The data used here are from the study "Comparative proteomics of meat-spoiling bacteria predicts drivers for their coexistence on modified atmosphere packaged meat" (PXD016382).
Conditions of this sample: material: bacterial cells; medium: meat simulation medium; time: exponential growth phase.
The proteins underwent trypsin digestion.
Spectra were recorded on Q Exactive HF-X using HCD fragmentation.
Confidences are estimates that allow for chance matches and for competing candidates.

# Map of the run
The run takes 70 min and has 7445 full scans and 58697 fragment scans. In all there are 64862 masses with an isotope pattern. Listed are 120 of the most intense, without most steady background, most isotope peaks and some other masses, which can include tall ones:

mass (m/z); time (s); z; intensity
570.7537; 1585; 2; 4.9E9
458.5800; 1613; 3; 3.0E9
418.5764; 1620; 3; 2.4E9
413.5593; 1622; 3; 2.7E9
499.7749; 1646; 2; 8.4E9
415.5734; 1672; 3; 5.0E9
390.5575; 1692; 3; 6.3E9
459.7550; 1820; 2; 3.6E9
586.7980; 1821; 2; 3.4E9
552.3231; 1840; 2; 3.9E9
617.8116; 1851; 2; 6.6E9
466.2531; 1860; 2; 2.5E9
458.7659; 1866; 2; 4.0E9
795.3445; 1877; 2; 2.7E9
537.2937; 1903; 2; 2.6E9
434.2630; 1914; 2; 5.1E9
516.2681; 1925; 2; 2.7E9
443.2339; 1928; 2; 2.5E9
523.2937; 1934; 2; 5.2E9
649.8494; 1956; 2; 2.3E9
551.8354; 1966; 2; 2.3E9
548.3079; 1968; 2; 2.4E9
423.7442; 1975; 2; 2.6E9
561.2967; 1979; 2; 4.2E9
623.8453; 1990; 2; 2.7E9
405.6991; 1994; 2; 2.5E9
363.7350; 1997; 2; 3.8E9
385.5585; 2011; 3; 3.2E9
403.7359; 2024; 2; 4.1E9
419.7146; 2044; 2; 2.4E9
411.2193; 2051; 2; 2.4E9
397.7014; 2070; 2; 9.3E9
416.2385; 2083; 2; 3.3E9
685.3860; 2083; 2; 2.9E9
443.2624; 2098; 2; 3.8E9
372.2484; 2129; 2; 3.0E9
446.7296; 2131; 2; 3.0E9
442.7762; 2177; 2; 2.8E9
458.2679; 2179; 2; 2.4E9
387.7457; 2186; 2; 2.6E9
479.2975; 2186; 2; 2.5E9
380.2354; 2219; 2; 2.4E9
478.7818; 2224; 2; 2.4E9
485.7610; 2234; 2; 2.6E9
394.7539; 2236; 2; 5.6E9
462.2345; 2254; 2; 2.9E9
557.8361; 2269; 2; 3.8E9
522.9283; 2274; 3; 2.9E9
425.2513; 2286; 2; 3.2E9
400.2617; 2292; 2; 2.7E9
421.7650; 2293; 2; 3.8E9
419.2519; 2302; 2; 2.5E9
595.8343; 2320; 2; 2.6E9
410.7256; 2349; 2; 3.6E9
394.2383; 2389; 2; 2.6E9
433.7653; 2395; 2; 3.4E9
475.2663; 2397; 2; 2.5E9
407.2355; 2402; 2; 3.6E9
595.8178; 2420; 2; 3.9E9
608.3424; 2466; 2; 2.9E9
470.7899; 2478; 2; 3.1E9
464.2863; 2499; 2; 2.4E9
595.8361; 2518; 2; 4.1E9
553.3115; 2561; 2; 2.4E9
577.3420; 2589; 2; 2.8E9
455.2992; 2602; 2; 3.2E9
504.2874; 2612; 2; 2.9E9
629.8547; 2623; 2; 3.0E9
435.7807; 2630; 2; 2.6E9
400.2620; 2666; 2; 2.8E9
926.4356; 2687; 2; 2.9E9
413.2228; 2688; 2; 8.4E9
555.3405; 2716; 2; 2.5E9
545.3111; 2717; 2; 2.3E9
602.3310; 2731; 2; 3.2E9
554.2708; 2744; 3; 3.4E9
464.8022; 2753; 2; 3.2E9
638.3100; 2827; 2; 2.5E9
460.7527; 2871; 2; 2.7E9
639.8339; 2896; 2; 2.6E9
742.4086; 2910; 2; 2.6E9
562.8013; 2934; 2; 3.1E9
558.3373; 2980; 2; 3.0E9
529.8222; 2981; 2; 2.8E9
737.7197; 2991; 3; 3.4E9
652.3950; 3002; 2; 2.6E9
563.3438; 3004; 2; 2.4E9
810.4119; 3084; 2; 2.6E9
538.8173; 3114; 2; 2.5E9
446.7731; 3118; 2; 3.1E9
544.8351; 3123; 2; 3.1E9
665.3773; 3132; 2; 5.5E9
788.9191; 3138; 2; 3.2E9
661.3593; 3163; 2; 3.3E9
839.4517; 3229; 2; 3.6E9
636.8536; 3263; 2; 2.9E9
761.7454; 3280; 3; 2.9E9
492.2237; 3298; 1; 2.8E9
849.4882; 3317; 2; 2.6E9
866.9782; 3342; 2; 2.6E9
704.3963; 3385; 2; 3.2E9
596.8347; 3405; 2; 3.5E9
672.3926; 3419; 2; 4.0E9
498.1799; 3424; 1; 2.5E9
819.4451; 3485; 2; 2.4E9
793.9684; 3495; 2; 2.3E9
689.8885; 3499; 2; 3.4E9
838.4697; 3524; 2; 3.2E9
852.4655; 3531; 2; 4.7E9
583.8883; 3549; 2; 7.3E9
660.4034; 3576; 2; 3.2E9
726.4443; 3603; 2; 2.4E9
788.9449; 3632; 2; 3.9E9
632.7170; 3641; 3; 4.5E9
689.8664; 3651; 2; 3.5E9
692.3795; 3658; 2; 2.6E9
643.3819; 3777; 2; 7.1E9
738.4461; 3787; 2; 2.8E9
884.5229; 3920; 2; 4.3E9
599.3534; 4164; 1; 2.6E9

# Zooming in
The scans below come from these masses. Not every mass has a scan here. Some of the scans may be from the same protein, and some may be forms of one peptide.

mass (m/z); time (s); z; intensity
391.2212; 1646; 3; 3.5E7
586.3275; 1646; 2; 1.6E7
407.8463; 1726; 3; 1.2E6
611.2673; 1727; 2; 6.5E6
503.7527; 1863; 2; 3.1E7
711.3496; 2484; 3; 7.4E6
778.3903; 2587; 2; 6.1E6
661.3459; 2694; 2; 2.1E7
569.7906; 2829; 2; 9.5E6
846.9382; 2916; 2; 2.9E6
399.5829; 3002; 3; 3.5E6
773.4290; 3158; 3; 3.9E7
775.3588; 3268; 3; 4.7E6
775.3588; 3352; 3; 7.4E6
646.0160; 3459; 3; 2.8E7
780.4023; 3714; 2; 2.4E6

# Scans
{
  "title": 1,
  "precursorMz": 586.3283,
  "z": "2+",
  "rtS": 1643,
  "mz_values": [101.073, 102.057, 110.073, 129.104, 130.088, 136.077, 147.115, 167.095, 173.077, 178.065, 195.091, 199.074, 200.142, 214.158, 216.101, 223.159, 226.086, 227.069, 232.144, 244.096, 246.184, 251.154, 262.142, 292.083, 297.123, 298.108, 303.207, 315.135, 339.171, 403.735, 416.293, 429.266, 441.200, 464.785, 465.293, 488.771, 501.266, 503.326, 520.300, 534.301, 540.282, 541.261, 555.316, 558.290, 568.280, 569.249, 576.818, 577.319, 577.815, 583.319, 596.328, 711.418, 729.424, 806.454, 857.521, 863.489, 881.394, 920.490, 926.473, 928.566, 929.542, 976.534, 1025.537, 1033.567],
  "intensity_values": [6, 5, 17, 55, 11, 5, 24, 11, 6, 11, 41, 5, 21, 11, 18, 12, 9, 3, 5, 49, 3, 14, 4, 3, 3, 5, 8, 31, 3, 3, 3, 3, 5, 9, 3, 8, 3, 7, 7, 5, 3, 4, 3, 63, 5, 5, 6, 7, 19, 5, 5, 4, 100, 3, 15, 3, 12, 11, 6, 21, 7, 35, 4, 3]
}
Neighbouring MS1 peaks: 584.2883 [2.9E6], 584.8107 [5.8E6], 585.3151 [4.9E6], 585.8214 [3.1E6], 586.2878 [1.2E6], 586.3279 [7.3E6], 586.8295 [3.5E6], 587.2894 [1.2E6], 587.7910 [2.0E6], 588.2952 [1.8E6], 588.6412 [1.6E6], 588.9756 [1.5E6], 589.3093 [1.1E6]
Peak assignments: 102.057: Imm-E, 129.104: y1-H2O, 130.088: y1-NH3, 147.115: y1, 200.142: int. AK, 216.101: a2, 226.086: b2-H2O, 227.069: b2-NH3, 244.096: b2, 246.184: y2, 297.123: b3-H2O, 298.108: b3-NH3, 303.207: y3, 315.135: b3, 416.293: y4, 429.266: y8^2+, 464.785: y9^2+, 503.326: y5, 520.300: y10-H2O^2+, 540.282: b5, 577.319: prec-H2O^2+, 577.815: prec-NH3^2+, 583.319: int. PESLGV, 711.418: y7-H2O, 729.424: y7, 857.521: y8, 926.473: b9, 928.566: y9, 1025.537: b10
Plausible peptides:
1. NEAKPESLGVK [99%]
Source protein: Peptide ABC transporter substrate-binding protein (CNY62_04355, A0A1D2LU74)

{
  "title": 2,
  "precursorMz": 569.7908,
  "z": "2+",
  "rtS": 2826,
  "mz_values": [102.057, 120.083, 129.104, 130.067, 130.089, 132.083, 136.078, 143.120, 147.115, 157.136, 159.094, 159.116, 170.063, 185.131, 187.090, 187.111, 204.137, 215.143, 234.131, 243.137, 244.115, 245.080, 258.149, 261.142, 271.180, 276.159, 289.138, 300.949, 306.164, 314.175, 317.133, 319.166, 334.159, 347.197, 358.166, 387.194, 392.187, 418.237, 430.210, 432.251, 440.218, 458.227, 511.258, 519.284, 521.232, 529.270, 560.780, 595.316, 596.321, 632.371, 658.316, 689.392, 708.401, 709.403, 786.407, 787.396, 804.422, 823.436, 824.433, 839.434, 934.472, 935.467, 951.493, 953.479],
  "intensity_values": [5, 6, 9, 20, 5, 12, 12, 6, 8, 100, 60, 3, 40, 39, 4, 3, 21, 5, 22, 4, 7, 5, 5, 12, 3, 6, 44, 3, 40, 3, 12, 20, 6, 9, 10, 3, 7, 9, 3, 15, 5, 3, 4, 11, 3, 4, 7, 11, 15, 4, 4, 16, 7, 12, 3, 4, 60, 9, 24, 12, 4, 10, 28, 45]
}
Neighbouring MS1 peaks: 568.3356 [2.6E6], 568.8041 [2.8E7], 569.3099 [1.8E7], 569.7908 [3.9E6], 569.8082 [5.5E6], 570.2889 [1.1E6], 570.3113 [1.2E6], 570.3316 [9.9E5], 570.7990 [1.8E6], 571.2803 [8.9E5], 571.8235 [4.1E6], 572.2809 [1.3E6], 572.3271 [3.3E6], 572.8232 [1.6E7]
Peak assignments: -
Plausible peptides: not identified

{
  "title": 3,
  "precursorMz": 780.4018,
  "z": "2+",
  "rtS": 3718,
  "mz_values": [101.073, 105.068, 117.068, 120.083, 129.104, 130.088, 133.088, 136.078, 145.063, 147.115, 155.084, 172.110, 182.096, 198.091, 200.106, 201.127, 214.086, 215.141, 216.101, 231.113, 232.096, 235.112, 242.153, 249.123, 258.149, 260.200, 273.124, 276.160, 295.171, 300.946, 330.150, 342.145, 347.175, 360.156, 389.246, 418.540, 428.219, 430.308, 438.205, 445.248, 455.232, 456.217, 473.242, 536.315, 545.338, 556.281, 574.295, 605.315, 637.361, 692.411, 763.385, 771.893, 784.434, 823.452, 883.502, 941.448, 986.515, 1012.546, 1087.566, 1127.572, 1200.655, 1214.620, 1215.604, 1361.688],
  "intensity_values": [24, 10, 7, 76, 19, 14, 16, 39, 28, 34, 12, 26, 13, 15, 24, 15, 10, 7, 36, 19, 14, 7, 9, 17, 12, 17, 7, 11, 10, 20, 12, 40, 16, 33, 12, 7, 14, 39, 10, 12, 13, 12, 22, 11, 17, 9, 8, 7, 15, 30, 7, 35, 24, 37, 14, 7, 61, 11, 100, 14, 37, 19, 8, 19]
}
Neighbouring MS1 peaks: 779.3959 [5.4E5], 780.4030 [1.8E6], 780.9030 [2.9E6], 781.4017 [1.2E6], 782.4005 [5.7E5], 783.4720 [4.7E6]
Peak assignments: 101.073: Imm-Q, 117.068: a2, 120.083: Imm-F, 129.104: y1-H2O, 130.088: y1-NH3, 136.078: Imm-Y, 145.063: b2, 147.115: y1, 198.091: int. SQ-H2O, 214.086: b3-H2O, 215.141: int. LT, 216.101: int. SQ, 232.096: b3, 242.153: int. QL, 260.200: y2, 273.124: int. GSQ, 342.145: b4-H2O, 360.156: b4, 430.308: y4, 445.248: a5, 455.232: b5-H2O, 456.217: b5-NH3, 473.242: b5, 545.338: y5, 556.281: b6-H2O, 574.295: b6, 692.411: y6, 771.893: prec-NH3^2+, 823.452: y7, 986.515: y8, 1087.566: y9, 1200.655: y10
Plausible peptides:
1. SGSQLTYMFDGLLK [99%]
Source protein: Peptide ABC transporter substrate-binding protein (CNY62_04355, A0A1D2LU74)

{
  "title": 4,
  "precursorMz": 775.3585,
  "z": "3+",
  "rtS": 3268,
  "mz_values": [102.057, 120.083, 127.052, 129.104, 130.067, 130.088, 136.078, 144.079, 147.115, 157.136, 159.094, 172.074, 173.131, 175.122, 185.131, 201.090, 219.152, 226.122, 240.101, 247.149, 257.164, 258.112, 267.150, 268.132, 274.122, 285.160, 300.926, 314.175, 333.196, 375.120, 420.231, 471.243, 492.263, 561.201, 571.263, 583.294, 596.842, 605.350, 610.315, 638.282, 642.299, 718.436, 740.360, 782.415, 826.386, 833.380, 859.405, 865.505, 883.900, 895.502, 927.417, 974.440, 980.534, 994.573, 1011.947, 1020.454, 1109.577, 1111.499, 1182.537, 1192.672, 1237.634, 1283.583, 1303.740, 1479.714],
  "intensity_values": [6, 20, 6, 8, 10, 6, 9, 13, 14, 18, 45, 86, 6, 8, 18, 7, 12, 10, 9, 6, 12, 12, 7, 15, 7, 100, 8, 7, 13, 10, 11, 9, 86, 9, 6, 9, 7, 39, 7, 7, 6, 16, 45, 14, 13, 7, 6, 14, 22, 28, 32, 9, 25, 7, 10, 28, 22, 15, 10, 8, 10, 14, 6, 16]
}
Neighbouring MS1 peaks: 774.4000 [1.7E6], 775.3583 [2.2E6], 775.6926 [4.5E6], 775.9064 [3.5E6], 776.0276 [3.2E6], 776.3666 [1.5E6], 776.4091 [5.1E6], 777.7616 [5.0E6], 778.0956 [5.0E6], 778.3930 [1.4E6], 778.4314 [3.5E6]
Peak assignments: 102.057: Imm-E, 120.083: Imm-F, 129.104: y1-H2O, 130.088: y1-NH3, 136.078: Imm-Y, 144.079: a2, 147.115: y1, 159.094: Imm-W, 172.074: b2, 257.164: a3, 267.150: b3-H2O, 268.132: b3-NH3, 274.122: int. WS, 285.160: b3, 333.196: y2, 375.120: int. SN[Deamidated]GD, 420.231: y3, 471.243: b4, 583.294: y4, 642.299: y10^2+, 740.360: y12^2+, 826.386: y14^2+, 859.405: y6, 883.900: y15^2+, 927.417: y16^2+, 974.440: y7, 1011.947: y17-NH3^2+, 1020.454: y17^2+, 1111.499: y8, 1182.537: y9, 1283.583: y10, 1479.714: y12
Plausible peptides:
1. NGIWSN[Deamidated]GDPVTAHDFEYSWK [99%]
Source protein: Peptide ABC transporter substrate-binding protein (CNY62_04355, A0A1D2LU74)

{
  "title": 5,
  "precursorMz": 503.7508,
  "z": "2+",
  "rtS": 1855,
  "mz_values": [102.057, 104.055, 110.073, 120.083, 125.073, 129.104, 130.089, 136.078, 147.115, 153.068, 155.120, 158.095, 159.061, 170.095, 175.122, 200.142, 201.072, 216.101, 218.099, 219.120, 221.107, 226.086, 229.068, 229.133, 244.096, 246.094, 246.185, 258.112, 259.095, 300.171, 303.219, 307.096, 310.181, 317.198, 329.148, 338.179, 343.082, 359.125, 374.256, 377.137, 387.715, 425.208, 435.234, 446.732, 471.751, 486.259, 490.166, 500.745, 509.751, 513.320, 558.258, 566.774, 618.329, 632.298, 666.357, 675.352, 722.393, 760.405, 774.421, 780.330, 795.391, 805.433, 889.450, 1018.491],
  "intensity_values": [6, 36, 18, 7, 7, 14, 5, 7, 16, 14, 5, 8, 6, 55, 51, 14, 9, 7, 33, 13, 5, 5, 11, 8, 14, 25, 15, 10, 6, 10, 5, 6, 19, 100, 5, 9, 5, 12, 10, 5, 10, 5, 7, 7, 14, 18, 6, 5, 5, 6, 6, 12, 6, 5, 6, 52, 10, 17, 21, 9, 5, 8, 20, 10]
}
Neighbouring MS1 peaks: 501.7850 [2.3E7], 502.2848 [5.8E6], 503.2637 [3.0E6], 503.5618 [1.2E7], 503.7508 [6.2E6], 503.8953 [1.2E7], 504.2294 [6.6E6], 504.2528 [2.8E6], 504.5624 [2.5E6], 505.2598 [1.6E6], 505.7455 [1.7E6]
Peak assignments: 102.057: Imm-E, 129.104: y1-H2O, 130.089: y1-NH3, 136.078: Imm-Y, 147.115: y1, 310.181: y2, 425.208: y3, 446.732: y7^2+, 666.357: y5, 795.391: y6
Plausible peptides:
1. NPELQDYK [90%]
Source protein: Peptide ABC transporter substrate-binding protein (CNY62_04355, A0A1D2LU74)

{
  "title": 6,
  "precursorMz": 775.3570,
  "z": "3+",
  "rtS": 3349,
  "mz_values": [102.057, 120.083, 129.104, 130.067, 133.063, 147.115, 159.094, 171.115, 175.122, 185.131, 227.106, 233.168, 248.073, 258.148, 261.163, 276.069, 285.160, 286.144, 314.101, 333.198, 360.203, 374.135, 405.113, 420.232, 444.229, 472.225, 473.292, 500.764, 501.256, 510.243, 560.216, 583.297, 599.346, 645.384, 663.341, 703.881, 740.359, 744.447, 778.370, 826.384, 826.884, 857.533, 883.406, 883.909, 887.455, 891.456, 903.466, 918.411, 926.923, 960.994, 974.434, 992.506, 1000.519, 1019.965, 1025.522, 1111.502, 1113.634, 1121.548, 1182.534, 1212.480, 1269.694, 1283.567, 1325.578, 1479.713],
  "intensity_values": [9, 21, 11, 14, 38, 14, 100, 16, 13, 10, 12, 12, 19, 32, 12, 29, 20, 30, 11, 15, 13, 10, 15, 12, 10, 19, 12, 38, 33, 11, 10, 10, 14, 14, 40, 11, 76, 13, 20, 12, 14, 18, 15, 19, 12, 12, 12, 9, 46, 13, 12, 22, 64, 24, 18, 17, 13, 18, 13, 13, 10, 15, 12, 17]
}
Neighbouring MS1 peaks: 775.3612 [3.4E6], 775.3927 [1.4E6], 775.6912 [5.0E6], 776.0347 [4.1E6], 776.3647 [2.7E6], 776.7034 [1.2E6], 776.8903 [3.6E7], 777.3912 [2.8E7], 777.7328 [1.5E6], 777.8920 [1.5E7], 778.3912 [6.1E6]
The same precursor as scan 4. A modification may sit on another residue here, which would move the fragments between the two sites. Shared peaks include that scan's y3, y4, y7, y8, y9, y12, y12^2+ and y14^2+.
Peak assignments: 102.057: Imm-E, 120.083: Imm-F, 129.104: y1-H2O, 147.115: y1, 159.094: Imm-W, 258.148: a3, 286.144: b3, 333.198: y2, 374.135: int. SNGD, 420.232: y3, 444.229: a4, 472.225: b4, 501.256: int. IWSN, 583.297: y4, 740.359: y12^2+, 826.384: y14^2+, 826.884: y14^2+ M+1, 883.406: y15^2+, 883.909: y15^2+ M+1, 918.411: y16-NH3^2+, 926.923: y16^2+, 974.434: y7, 1019.965: y17^2+, 1111.502: y8, 1182.534: y9, 1479.713: y12
Plausible peptides:
1. N[Deamidated]GIWSNGDPVTAHDFEYSWK [95%]
Source protein: Peptide ABC transporter substrate-binding protein (CNY62_04355, A0A1D2LU74)

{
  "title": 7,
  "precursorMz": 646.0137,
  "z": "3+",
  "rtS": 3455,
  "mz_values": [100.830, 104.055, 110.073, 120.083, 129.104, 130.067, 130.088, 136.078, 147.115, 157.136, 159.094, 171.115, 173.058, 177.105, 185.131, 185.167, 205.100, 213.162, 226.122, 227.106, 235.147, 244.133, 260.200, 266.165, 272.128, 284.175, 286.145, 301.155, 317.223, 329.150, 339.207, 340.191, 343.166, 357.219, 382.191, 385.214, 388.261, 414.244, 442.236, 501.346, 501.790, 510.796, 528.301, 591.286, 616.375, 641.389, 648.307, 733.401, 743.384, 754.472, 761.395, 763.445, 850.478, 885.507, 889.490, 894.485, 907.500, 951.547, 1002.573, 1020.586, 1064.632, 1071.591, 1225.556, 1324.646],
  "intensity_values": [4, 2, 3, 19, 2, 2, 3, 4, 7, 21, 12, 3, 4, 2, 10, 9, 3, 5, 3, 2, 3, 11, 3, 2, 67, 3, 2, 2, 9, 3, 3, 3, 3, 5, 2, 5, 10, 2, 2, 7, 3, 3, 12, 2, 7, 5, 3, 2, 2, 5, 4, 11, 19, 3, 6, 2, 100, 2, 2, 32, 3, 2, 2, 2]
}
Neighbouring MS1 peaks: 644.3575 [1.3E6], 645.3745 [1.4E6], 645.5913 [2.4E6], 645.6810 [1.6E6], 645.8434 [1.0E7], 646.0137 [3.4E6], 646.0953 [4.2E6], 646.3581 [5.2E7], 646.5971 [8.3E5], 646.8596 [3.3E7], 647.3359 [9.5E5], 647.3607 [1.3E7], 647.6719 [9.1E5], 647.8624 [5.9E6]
Peak assignments: 110.073: Imm-H, 120.083: Imm-F, 129.104: y1-H2O, 130.088: y1-NH3, 136.078: Imm-Y, 147.115: y1, 177.105: a2, 205.100: b2, 260.200: y2, 616.375: y5-NH3, 894.485: y16^2+, 951.547: y8, 1064.632: y9
Plausible peptides:
1. FGTDAEHILFNGPYIIK as its M+1 isotope [75%]
Source protein: Peptide ABC transporter substrate-binding protein (CNY62_04355, A0A1D2LU74), if the peptide is right

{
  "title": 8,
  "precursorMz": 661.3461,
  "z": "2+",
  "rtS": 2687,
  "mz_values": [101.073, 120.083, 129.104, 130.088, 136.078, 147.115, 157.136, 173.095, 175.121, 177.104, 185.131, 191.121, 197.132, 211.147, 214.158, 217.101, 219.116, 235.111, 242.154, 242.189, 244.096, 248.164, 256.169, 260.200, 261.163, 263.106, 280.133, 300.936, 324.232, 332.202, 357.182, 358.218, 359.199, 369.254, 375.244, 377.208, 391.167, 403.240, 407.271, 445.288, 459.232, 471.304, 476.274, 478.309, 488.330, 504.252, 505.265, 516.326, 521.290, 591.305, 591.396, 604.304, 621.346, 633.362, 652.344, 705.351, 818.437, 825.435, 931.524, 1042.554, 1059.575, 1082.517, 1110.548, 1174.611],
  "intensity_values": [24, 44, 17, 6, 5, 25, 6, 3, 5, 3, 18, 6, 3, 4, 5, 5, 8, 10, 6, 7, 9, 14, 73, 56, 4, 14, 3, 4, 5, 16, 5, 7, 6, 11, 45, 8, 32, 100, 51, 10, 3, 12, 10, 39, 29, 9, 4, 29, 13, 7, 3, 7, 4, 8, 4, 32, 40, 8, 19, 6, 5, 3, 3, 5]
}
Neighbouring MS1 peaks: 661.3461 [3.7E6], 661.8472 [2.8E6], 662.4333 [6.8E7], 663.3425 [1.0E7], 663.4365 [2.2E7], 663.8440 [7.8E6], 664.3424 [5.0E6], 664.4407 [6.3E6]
Peak assignments: 101.073: Imm-Q, 120.083: Imm-F, 129.104: y1-H2O, 130.088: y1-NH3, 147.115: y1, 235.111: a2, 248.164: y2, 263.106: b2, 357.182: int. DQL, 359.199: y3-H2O, 377.208: y3, 391.167: b3, 476.274: y4, 504.252: b4, 521.290: y9-H2O^2+, 591.305: y5, 652.344: prec-H2O^2+, 705.351: y6, 818.437: y7, 931.524: y8, 1042.554: y9-NH3, 1059.575: y9, 1174.611: y10
Plausible peptides:
1. FDQLINDVETK [99%]
Source protein: Peptide ABC transporter substrate-binding protein (CNY62_04355, A0A1D2LU74)

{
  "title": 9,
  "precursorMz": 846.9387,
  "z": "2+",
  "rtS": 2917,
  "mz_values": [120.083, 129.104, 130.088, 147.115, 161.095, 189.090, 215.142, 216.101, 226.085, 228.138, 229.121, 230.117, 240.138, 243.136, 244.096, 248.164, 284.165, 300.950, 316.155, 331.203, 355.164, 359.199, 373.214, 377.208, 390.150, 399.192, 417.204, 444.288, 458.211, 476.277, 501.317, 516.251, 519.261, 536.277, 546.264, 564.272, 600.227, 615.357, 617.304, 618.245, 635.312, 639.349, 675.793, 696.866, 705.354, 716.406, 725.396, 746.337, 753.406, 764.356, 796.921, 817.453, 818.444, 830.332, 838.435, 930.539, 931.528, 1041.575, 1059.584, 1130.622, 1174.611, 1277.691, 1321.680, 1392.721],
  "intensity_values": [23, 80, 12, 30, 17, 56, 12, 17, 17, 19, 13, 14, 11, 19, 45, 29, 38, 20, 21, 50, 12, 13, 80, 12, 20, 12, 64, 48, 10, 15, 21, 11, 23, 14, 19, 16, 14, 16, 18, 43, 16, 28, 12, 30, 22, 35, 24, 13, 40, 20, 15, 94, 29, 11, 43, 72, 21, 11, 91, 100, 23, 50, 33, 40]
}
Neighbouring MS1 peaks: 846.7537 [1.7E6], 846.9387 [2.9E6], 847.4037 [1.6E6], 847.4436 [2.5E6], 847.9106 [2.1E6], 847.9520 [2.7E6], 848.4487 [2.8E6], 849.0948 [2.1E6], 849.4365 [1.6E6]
Relative to scan 8, this peptide measures about 371.19 Da heavier. Recurring here: scan 8's y2, y3, y4, y6, y7, y8, y9 and y10.
Peak assignments: 120.083: Imm-F, 129.104: y1-H2O, 130.088: y1-NH3, 147.115: y1, 216.101: a2, 226.085: b2-H2O, 244.096: b2, 248.164: y2, 355.164: b3-NH3, 359.199: y3-H2O, 377.208: y3, 476.277: y4, 519.261: b4, 705.354: y6, 725.396: y12^2+, 818.444: y7, 931.528: y8, 1041.575: y9-H2O, 1059.584: y9, 1174.611: y10, 1321.680: y11
Plausible peptides:
1. NEKFDQLINDVETK [99%]
Source protein: Peptide ABC transporter substrate-binding protein (CNY62_04355, A0A1D2LU74)

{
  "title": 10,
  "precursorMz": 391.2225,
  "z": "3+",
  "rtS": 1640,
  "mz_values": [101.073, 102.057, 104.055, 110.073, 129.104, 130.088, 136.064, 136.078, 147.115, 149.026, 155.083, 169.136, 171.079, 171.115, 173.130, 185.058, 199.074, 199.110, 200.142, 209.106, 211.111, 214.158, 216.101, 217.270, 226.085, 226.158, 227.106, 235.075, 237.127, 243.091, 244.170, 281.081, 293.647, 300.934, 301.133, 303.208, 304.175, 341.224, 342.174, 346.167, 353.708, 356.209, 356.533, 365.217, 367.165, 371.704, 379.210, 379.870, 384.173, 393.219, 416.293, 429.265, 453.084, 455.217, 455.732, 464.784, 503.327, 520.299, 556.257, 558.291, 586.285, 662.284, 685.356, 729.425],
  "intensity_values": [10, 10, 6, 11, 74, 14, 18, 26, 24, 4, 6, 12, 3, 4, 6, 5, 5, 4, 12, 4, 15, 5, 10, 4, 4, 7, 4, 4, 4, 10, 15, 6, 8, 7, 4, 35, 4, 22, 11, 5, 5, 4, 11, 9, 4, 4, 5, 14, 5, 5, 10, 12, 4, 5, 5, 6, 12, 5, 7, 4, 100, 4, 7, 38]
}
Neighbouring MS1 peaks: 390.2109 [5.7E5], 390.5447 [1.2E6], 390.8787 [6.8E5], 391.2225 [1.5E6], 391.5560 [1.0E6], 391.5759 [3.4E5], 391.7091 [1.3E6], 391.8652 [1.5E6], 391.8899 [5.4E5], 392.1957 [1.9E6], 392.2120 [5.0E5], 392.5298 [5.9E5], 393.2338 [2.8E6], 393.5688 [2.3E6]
The same neutral mass as scan 1, in a different charge state and at about the same time. The peaks in common include that scan's y1, y3, y4, y5, y7, y8^2+ and y9^2+.
Peak assignments: 102.057: Imm-E, 129.104: y1-H2O, 130.088: y1-NH3, 147.115: y1, 216.101: a2, 226.085: b2-H2O, 303.208: y3, 356.209: y7-H2O^2+, 365.217: y7^2+, 416.293: y4, 429.265: y8^2+, 464.784: y9^2+, 503.327: y5, 520.299: y10-H2O^2+, 729.425: y7
Plausible peptides:
1. NEAKPESLGVK [99%]
Source protein: Peptide ABC transporter substrate-binding protein (CNY62_04355, A0A1D2LU74)

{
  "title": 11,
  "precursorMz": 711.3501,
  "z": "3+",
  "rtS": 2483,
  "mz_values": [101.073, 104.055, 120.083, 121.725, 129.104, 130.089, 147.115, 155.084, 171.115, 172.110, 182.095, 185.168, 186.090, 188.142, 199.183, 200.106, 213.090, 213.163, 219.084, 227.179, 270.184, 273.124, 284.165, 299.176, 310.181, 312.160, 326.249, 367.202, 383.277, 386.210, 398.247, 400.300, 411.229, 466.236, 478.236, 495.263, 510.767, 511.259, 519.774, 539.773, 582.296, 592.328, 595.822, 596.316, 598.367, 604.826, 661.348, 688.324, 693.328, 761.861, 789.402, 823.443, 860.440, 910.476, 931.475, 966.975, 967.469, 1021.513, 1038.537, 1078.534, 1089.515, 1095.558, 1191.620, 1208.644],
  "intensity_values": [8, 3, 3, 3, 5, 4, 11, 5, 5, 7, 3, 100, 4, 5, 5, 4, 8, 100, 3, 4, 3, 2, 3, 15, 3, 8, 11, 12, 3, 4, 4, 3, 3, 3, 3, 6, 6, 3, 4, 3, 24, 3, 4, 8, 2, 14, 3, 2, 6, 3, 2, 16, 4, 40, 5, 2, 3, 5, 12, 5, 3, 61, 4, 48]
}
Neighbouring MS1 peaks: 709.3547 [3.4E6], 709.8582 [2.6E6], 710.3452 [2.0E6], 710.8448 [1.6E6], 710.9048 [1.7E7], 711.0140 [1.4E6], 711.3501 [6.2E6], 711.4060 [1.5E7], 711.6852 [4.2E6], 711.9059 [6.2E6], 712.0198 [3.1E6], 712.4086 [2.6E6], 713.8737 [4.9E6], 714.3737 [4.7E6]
Peak assignments: 101.073: a1, 120.083: Imm-F, 129.104: y1-H2O, 130.089: y1-NH3, 147.115: y1, 172.110: a2, 182.095: b2-H2O, 200.106: b2, 511.259: b5, 688.324: y12^2+, 761.861: y13^2+, 789.402: y6, 860.440: y7, 931.475: y8, 966.975: y17^2+, 967.469: y17^2+ M+1
Plausible peptides:
1. QAPDVVFSNNEAAQEHFTK [90%]
Source protein: Peptide ABC transporter substrate-binding protein (CNY62_04355, A0A1D2LU74)
Likely co-fragmented peptide: VILGQSLQSQGYK, 2+, precursor 710.90. Ions: 213.163: b2, 310.181: y2, 326.249: b3, 367.202: y3, 495.263: y4, 582.296: y5, 598.367: b6, 823.443: y7, 910.476: y8, 1038.537: y9, 1095.558: y10, 1208.644: y11

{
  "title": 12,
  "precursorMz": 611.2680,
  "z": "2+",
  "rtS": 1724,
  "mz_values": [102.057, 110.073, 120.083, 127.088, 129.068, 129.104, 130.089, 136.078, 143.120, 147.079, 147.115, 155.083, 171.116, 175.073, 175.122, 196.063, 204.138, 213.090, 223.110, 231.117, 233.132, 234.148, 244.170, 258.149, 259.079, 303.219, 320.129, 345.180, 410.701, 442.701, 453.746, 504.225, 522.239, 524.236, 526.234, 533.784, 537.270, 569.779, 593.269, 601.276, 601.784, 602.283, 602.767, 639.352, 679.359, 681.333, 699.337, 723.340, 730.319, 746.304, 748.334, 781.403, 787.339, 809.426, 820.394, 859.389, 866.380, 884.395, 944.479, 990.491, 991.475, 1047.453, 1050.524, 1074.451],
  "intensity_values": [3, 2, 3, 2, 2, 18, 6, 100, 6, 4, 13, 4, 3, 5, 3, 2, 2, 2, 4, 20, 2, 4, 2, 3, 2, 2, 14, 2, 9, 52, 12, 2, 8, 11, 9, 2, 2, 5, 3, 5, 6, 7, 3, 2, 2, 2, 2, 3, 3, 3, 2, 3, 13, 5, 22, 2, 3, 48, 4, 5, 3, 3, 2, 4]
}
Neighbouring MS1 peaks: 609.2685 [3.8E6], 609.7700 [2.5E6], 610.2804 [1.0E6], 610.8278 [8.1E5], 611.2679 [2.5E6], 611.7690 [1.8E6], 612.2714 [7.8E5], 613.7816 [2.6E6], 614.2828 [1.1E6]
Peak assignments: 102.057: Imm-E, 127.088: int. PG-CO, 129.104: y1-H2O, 130.089: y1-NH3, 136.078: Imm-Y, 147.079: a2, 147.115: y1, 155.083: int. PG, 175.073: b2, 320.129: b3-H2O, 410.701: y8-CH4SO^2+, 442.701: y8^2+, 524.236: y9^2+, 601.276: y5, 723.340: y7-CH4SO, 730.319: y6, 787.339: y7, 820.394: y8-CH4SO, 866.380: y8-H2O, 884.395: y8, 1047.453: y9
Plausible peptides:
1. SSYPGESM[Oxidation]GYK [99%]
Source protein: Peptide ABC transporter substrate-binding protein (CNY62_04355, A0A1D2LU74)

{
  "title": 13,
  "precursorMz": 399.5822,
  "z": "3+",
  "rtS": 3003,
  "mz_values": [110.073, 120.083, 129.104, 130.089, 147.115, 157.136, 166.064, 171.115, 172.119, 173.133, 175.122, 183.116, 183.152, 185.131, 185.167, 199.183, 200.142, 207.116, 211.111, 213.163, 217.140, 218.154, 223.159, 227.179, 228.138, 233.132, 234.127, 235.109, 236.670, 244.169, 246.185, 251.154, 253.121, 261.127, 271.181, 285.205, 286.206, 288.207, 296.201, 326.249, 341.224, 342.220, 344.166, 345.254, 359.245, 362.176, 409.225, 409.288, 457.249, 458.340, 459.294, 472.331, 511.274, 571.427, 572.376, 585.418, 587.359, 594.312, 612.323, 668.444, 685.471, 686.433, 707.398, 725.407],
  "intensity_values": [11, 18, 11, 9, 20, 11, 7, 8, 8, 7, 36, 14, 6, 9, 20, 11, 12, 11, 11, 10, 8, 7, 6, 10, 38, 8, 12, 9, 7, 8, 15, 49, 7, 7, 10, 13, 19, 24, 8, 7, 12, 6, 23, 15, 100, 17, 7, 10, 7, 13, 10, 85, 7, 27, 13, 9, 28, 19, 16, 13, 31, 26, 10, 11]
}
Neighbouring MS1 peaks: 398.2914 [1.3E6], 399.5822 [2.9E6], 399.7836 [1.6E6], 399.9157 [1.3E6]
Peak assignments: 110.073: Imm-H, 157.136: int. LA-CO, 175.122: y1, 185.131: int. LA, 199.183: int. LL-CO, 223.159: a2, 227.179: int. LL, 233.132: int. PY-CO, 236.670: y4^2+, 251.154: b2, 261.127: int. PY, 271.181: y2-NH3, 288.207: y2, 342.220: y3-NH3, 344.166: int. PYT-H2O, 359.245: y3, 362.176: int. PYT, 472.331: y4, 511.274: b4, 585.418: y5, 594.312: b5-H2O, 612.323: b5, 707.398: b6-H2O, 725.407: b6
Plausible peptides:
1. LHPYTLLALR [99%]
Source protein: Peptide ABC transporter substrate-binding protein (CNY62_04355, A0A1D2LU74)

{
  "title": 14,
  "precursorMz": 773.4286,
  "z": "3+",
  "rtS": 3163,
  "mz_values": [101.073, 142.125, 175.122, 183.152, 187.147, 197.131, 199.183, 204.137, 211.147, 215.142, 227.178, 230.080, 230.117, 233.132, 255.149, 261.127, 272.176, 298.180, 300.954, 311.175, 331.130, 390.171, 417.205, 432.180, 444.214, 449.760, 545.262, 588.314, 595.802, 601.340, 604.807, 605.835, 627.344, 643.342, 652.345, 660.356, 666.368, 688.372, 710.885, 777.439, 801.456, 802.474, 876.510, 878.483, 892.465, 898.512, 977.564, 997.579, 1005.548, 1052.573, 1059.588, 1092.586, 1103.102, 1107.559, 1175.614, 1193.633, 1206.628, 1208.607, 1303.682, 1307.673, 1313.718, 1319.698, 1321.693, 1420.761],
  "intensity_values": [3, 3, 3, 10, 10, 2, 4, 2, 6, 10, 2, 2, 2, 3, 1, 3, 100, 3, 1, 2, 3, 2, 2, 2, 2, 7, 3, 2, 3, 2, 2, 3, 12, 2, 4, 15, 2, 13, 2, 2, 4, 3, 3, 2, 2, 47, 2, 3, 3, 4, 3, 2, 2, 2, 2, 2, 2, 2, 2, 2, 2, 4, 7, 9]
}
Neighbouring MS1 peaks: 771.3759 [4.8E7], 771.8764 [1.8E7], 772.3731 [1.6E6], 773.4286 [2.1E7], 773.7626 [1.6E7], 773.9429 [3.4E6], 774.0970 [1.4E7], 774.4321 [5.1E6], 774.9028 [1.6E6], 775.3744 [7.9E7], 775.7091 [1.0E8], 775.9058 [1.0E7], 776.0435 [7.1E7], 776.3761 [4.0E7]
Peak assignments: 101.073: Imm-Q, 175.122: y1, 183.152: int. PI-CO, 187.147: a2, 197.131: b2-H2O, 211.147: int. PI, 215.142: b2, 230.080: int. ND, 230.117: int. TQ, 255.149: y2-NH3, 272.176: y2, 298.180: int. PIS, 311.175: b3-H2O, 331.130: int. TND, 417.205: int. STLD, 432.180: int. TNDT, 444.214: b4, 449.760: y8^2+, 545.262: b5, 588.314: b11-H2O^2+, 601.340: y5, 627.344: int. PISTLD, 652.345: b12-H2O^2+, 688.372: y6, 710.885: b13^2+, 801.456: y7, 892.465: b8, 898.512: y8, 997.579: y9, 1005.548: b9, 1052.573: y19^2+, 1092.586: b10, 1103.102: y20^2+, 1175.614: b11-H2O, 1193.633: b11, 1303.682: b12-H2O, 1313.718: y12, 1321.693: b12, 1420.761: b13
Plausible peptides:
1. ITNDTPIHLSTQVPISTLDPR [99%]
Source protein: Peptide ABC transporter substrate-binding protein (CNY62_04355, A0A1D2LU74)

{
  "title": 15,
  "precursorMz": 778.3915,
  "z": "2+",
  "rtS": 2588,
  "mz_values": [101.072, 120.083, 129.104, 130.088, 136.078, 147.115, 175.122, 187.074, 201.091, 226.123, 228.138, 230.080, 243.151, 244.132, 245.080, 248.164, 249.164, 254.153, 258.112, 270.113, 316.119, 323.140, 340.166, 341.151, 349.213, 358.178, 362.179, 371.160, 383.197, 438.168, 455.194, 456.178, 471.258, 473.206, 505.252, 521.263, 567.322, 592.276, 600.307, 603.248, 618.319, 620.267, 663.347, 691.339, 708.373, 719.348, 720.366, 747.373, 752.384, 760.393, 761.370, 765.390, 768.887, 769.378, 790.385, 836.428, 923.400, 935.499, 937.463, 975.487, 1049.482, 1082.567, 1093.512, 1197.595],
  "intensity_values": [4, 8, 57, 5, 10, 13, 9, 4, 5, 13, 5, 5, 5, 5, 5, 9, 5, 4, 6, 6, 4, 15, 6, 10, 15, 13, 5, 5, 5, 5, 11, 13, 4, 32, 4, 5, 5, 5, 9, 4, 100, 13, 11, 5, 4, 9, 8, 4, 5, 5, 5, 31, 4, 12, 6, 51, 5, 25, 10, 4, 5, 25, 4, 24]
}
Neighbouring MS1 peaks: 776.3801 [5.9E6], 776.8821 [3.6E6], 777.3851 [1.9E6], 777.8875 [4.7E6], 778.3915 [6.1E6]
Peak assignments: 120.083: Imm-F, 129.104: y1-H2O, 130.088: y1-NH3, 147.115: y1, 230.080: b2, 243.151: int. NK, 244.132: int. KD, 248.164: y2, 270.113: int. PGD, 340.166: b3-H2O, 341.151: b3-NH3, 349.213: y3, 358.178: b3, 362.179: int. DFV, 371.160: int. PGDT, 383.197: y7^2+, 455.194: b4-H2O, 456.178: b4-NH3, 473.206: b4, 521.263: y5, 600.307: y6-H2O, 603.248: b5-NH3, 618.319: y6, 663.347: y12^2+, 719.348: b6, 720.366: y13^2+, 747.373: y7-H2O, 765.390: y7, 768.887: prec-H2O^2+, 769.378: prec-NH3^2+, 790.385: b7, 836.428: y8, 935.499: y9, 937.463: b8, 1082.567: y10, 1197.595: y11
Plausible peptides:
1. DNKDFVAFPGDTTK as its M+1 isotope [99%]
Source protein: Peptide ABC transporter substrate-binding protein (CNY62_04355, A0A1D2LU74)

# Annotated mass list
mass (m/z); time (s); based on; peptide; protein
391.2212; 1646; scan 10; NEAKPESLGVK; Peptide ABC transporter substrate-binding protein (A0A1D2LU74)
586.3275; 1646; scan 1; NEAKPESLGVK; Peptide ABC transporter substrate-binding protein (A0A1D2LU74)
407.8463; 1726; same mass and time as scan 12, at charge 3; SSYPGESM[Oxidation]GYK; Peptide ABC transporter substrate-binding protein (A0A1D2LU74)
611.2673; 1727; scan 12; SSYPGESM[Oxidation]GYK; Peptide ABC transporter substrate-binding protein (A0A1D2LU74)
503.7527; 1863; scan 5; NPELQDYK; Peptide ABC transporter substrate-binding protein (A0A1D2LU74)
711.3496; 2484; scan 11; QAPDVVFSNNEAAQEHFTK; Peptide ABC transporter substrate-binding protein (A0A1D2LU74)
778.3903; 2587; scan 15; DNKDFVAFPGDTTK as its M+1 isotope; Peptide ABC transporter substrate-binding protein (A0A1D2LU74)
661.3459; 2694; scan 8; FDQLINDVETK; Peptide ABC transporter substrate-binding protein (A0A1D2LU74)
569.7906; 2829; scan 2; unknown; -
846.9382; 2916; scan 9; NEKFDQLINDVETK; Peptide ABC transporter substrate-binding protein (A0A1D2LU74)
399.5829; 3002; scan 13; LHPYTLLALR; Peptide ABC transporter substrate-binding protein (A0A1D2LU74)
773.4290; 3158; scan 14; ITNDTPIHLSTQVPISTLDPR; Peptide ABC transporter substrate-binding protein (A0A1D2LU74)
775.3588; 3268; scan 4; NGIWSN[Deamidated]GDPVTAHDFEYSWK; Peptide ABC transporter substrate-binding protein (A0A1D2LU74)
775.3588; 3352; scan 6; N[Deamidated]GIWSNGDPVTAHDFEYSWK; Peptide ABC transporter substrate-binding protein (A0A1D2LU74)
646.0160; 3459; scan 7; FGTDAEHILFNGPYIIK as its M+1 isotope (uncertain); Peptide ABC transporter substrate-binding protein (A0A1D2LU74), if the peptide is right
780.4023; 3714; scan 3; SGSQLTYMFDGLLK; Peptide ABC transporter substrate-binding protein (A0A1D2LU74)

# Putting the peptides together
- Scans 1, 3, 4, 5, 6, 8, 9, 10, 11, 12, 13, 14 and 15: 11 peptides of Peptide ABC transporter substrate-binding protein (CNY62_04355, A0A1D2LU74). These scans cover residues 39-59, 111-130, 137-150, 158-168, 289-302, 368-386, 470-494 and 533-550 of its 556 residues. Scan 7 may belong here too.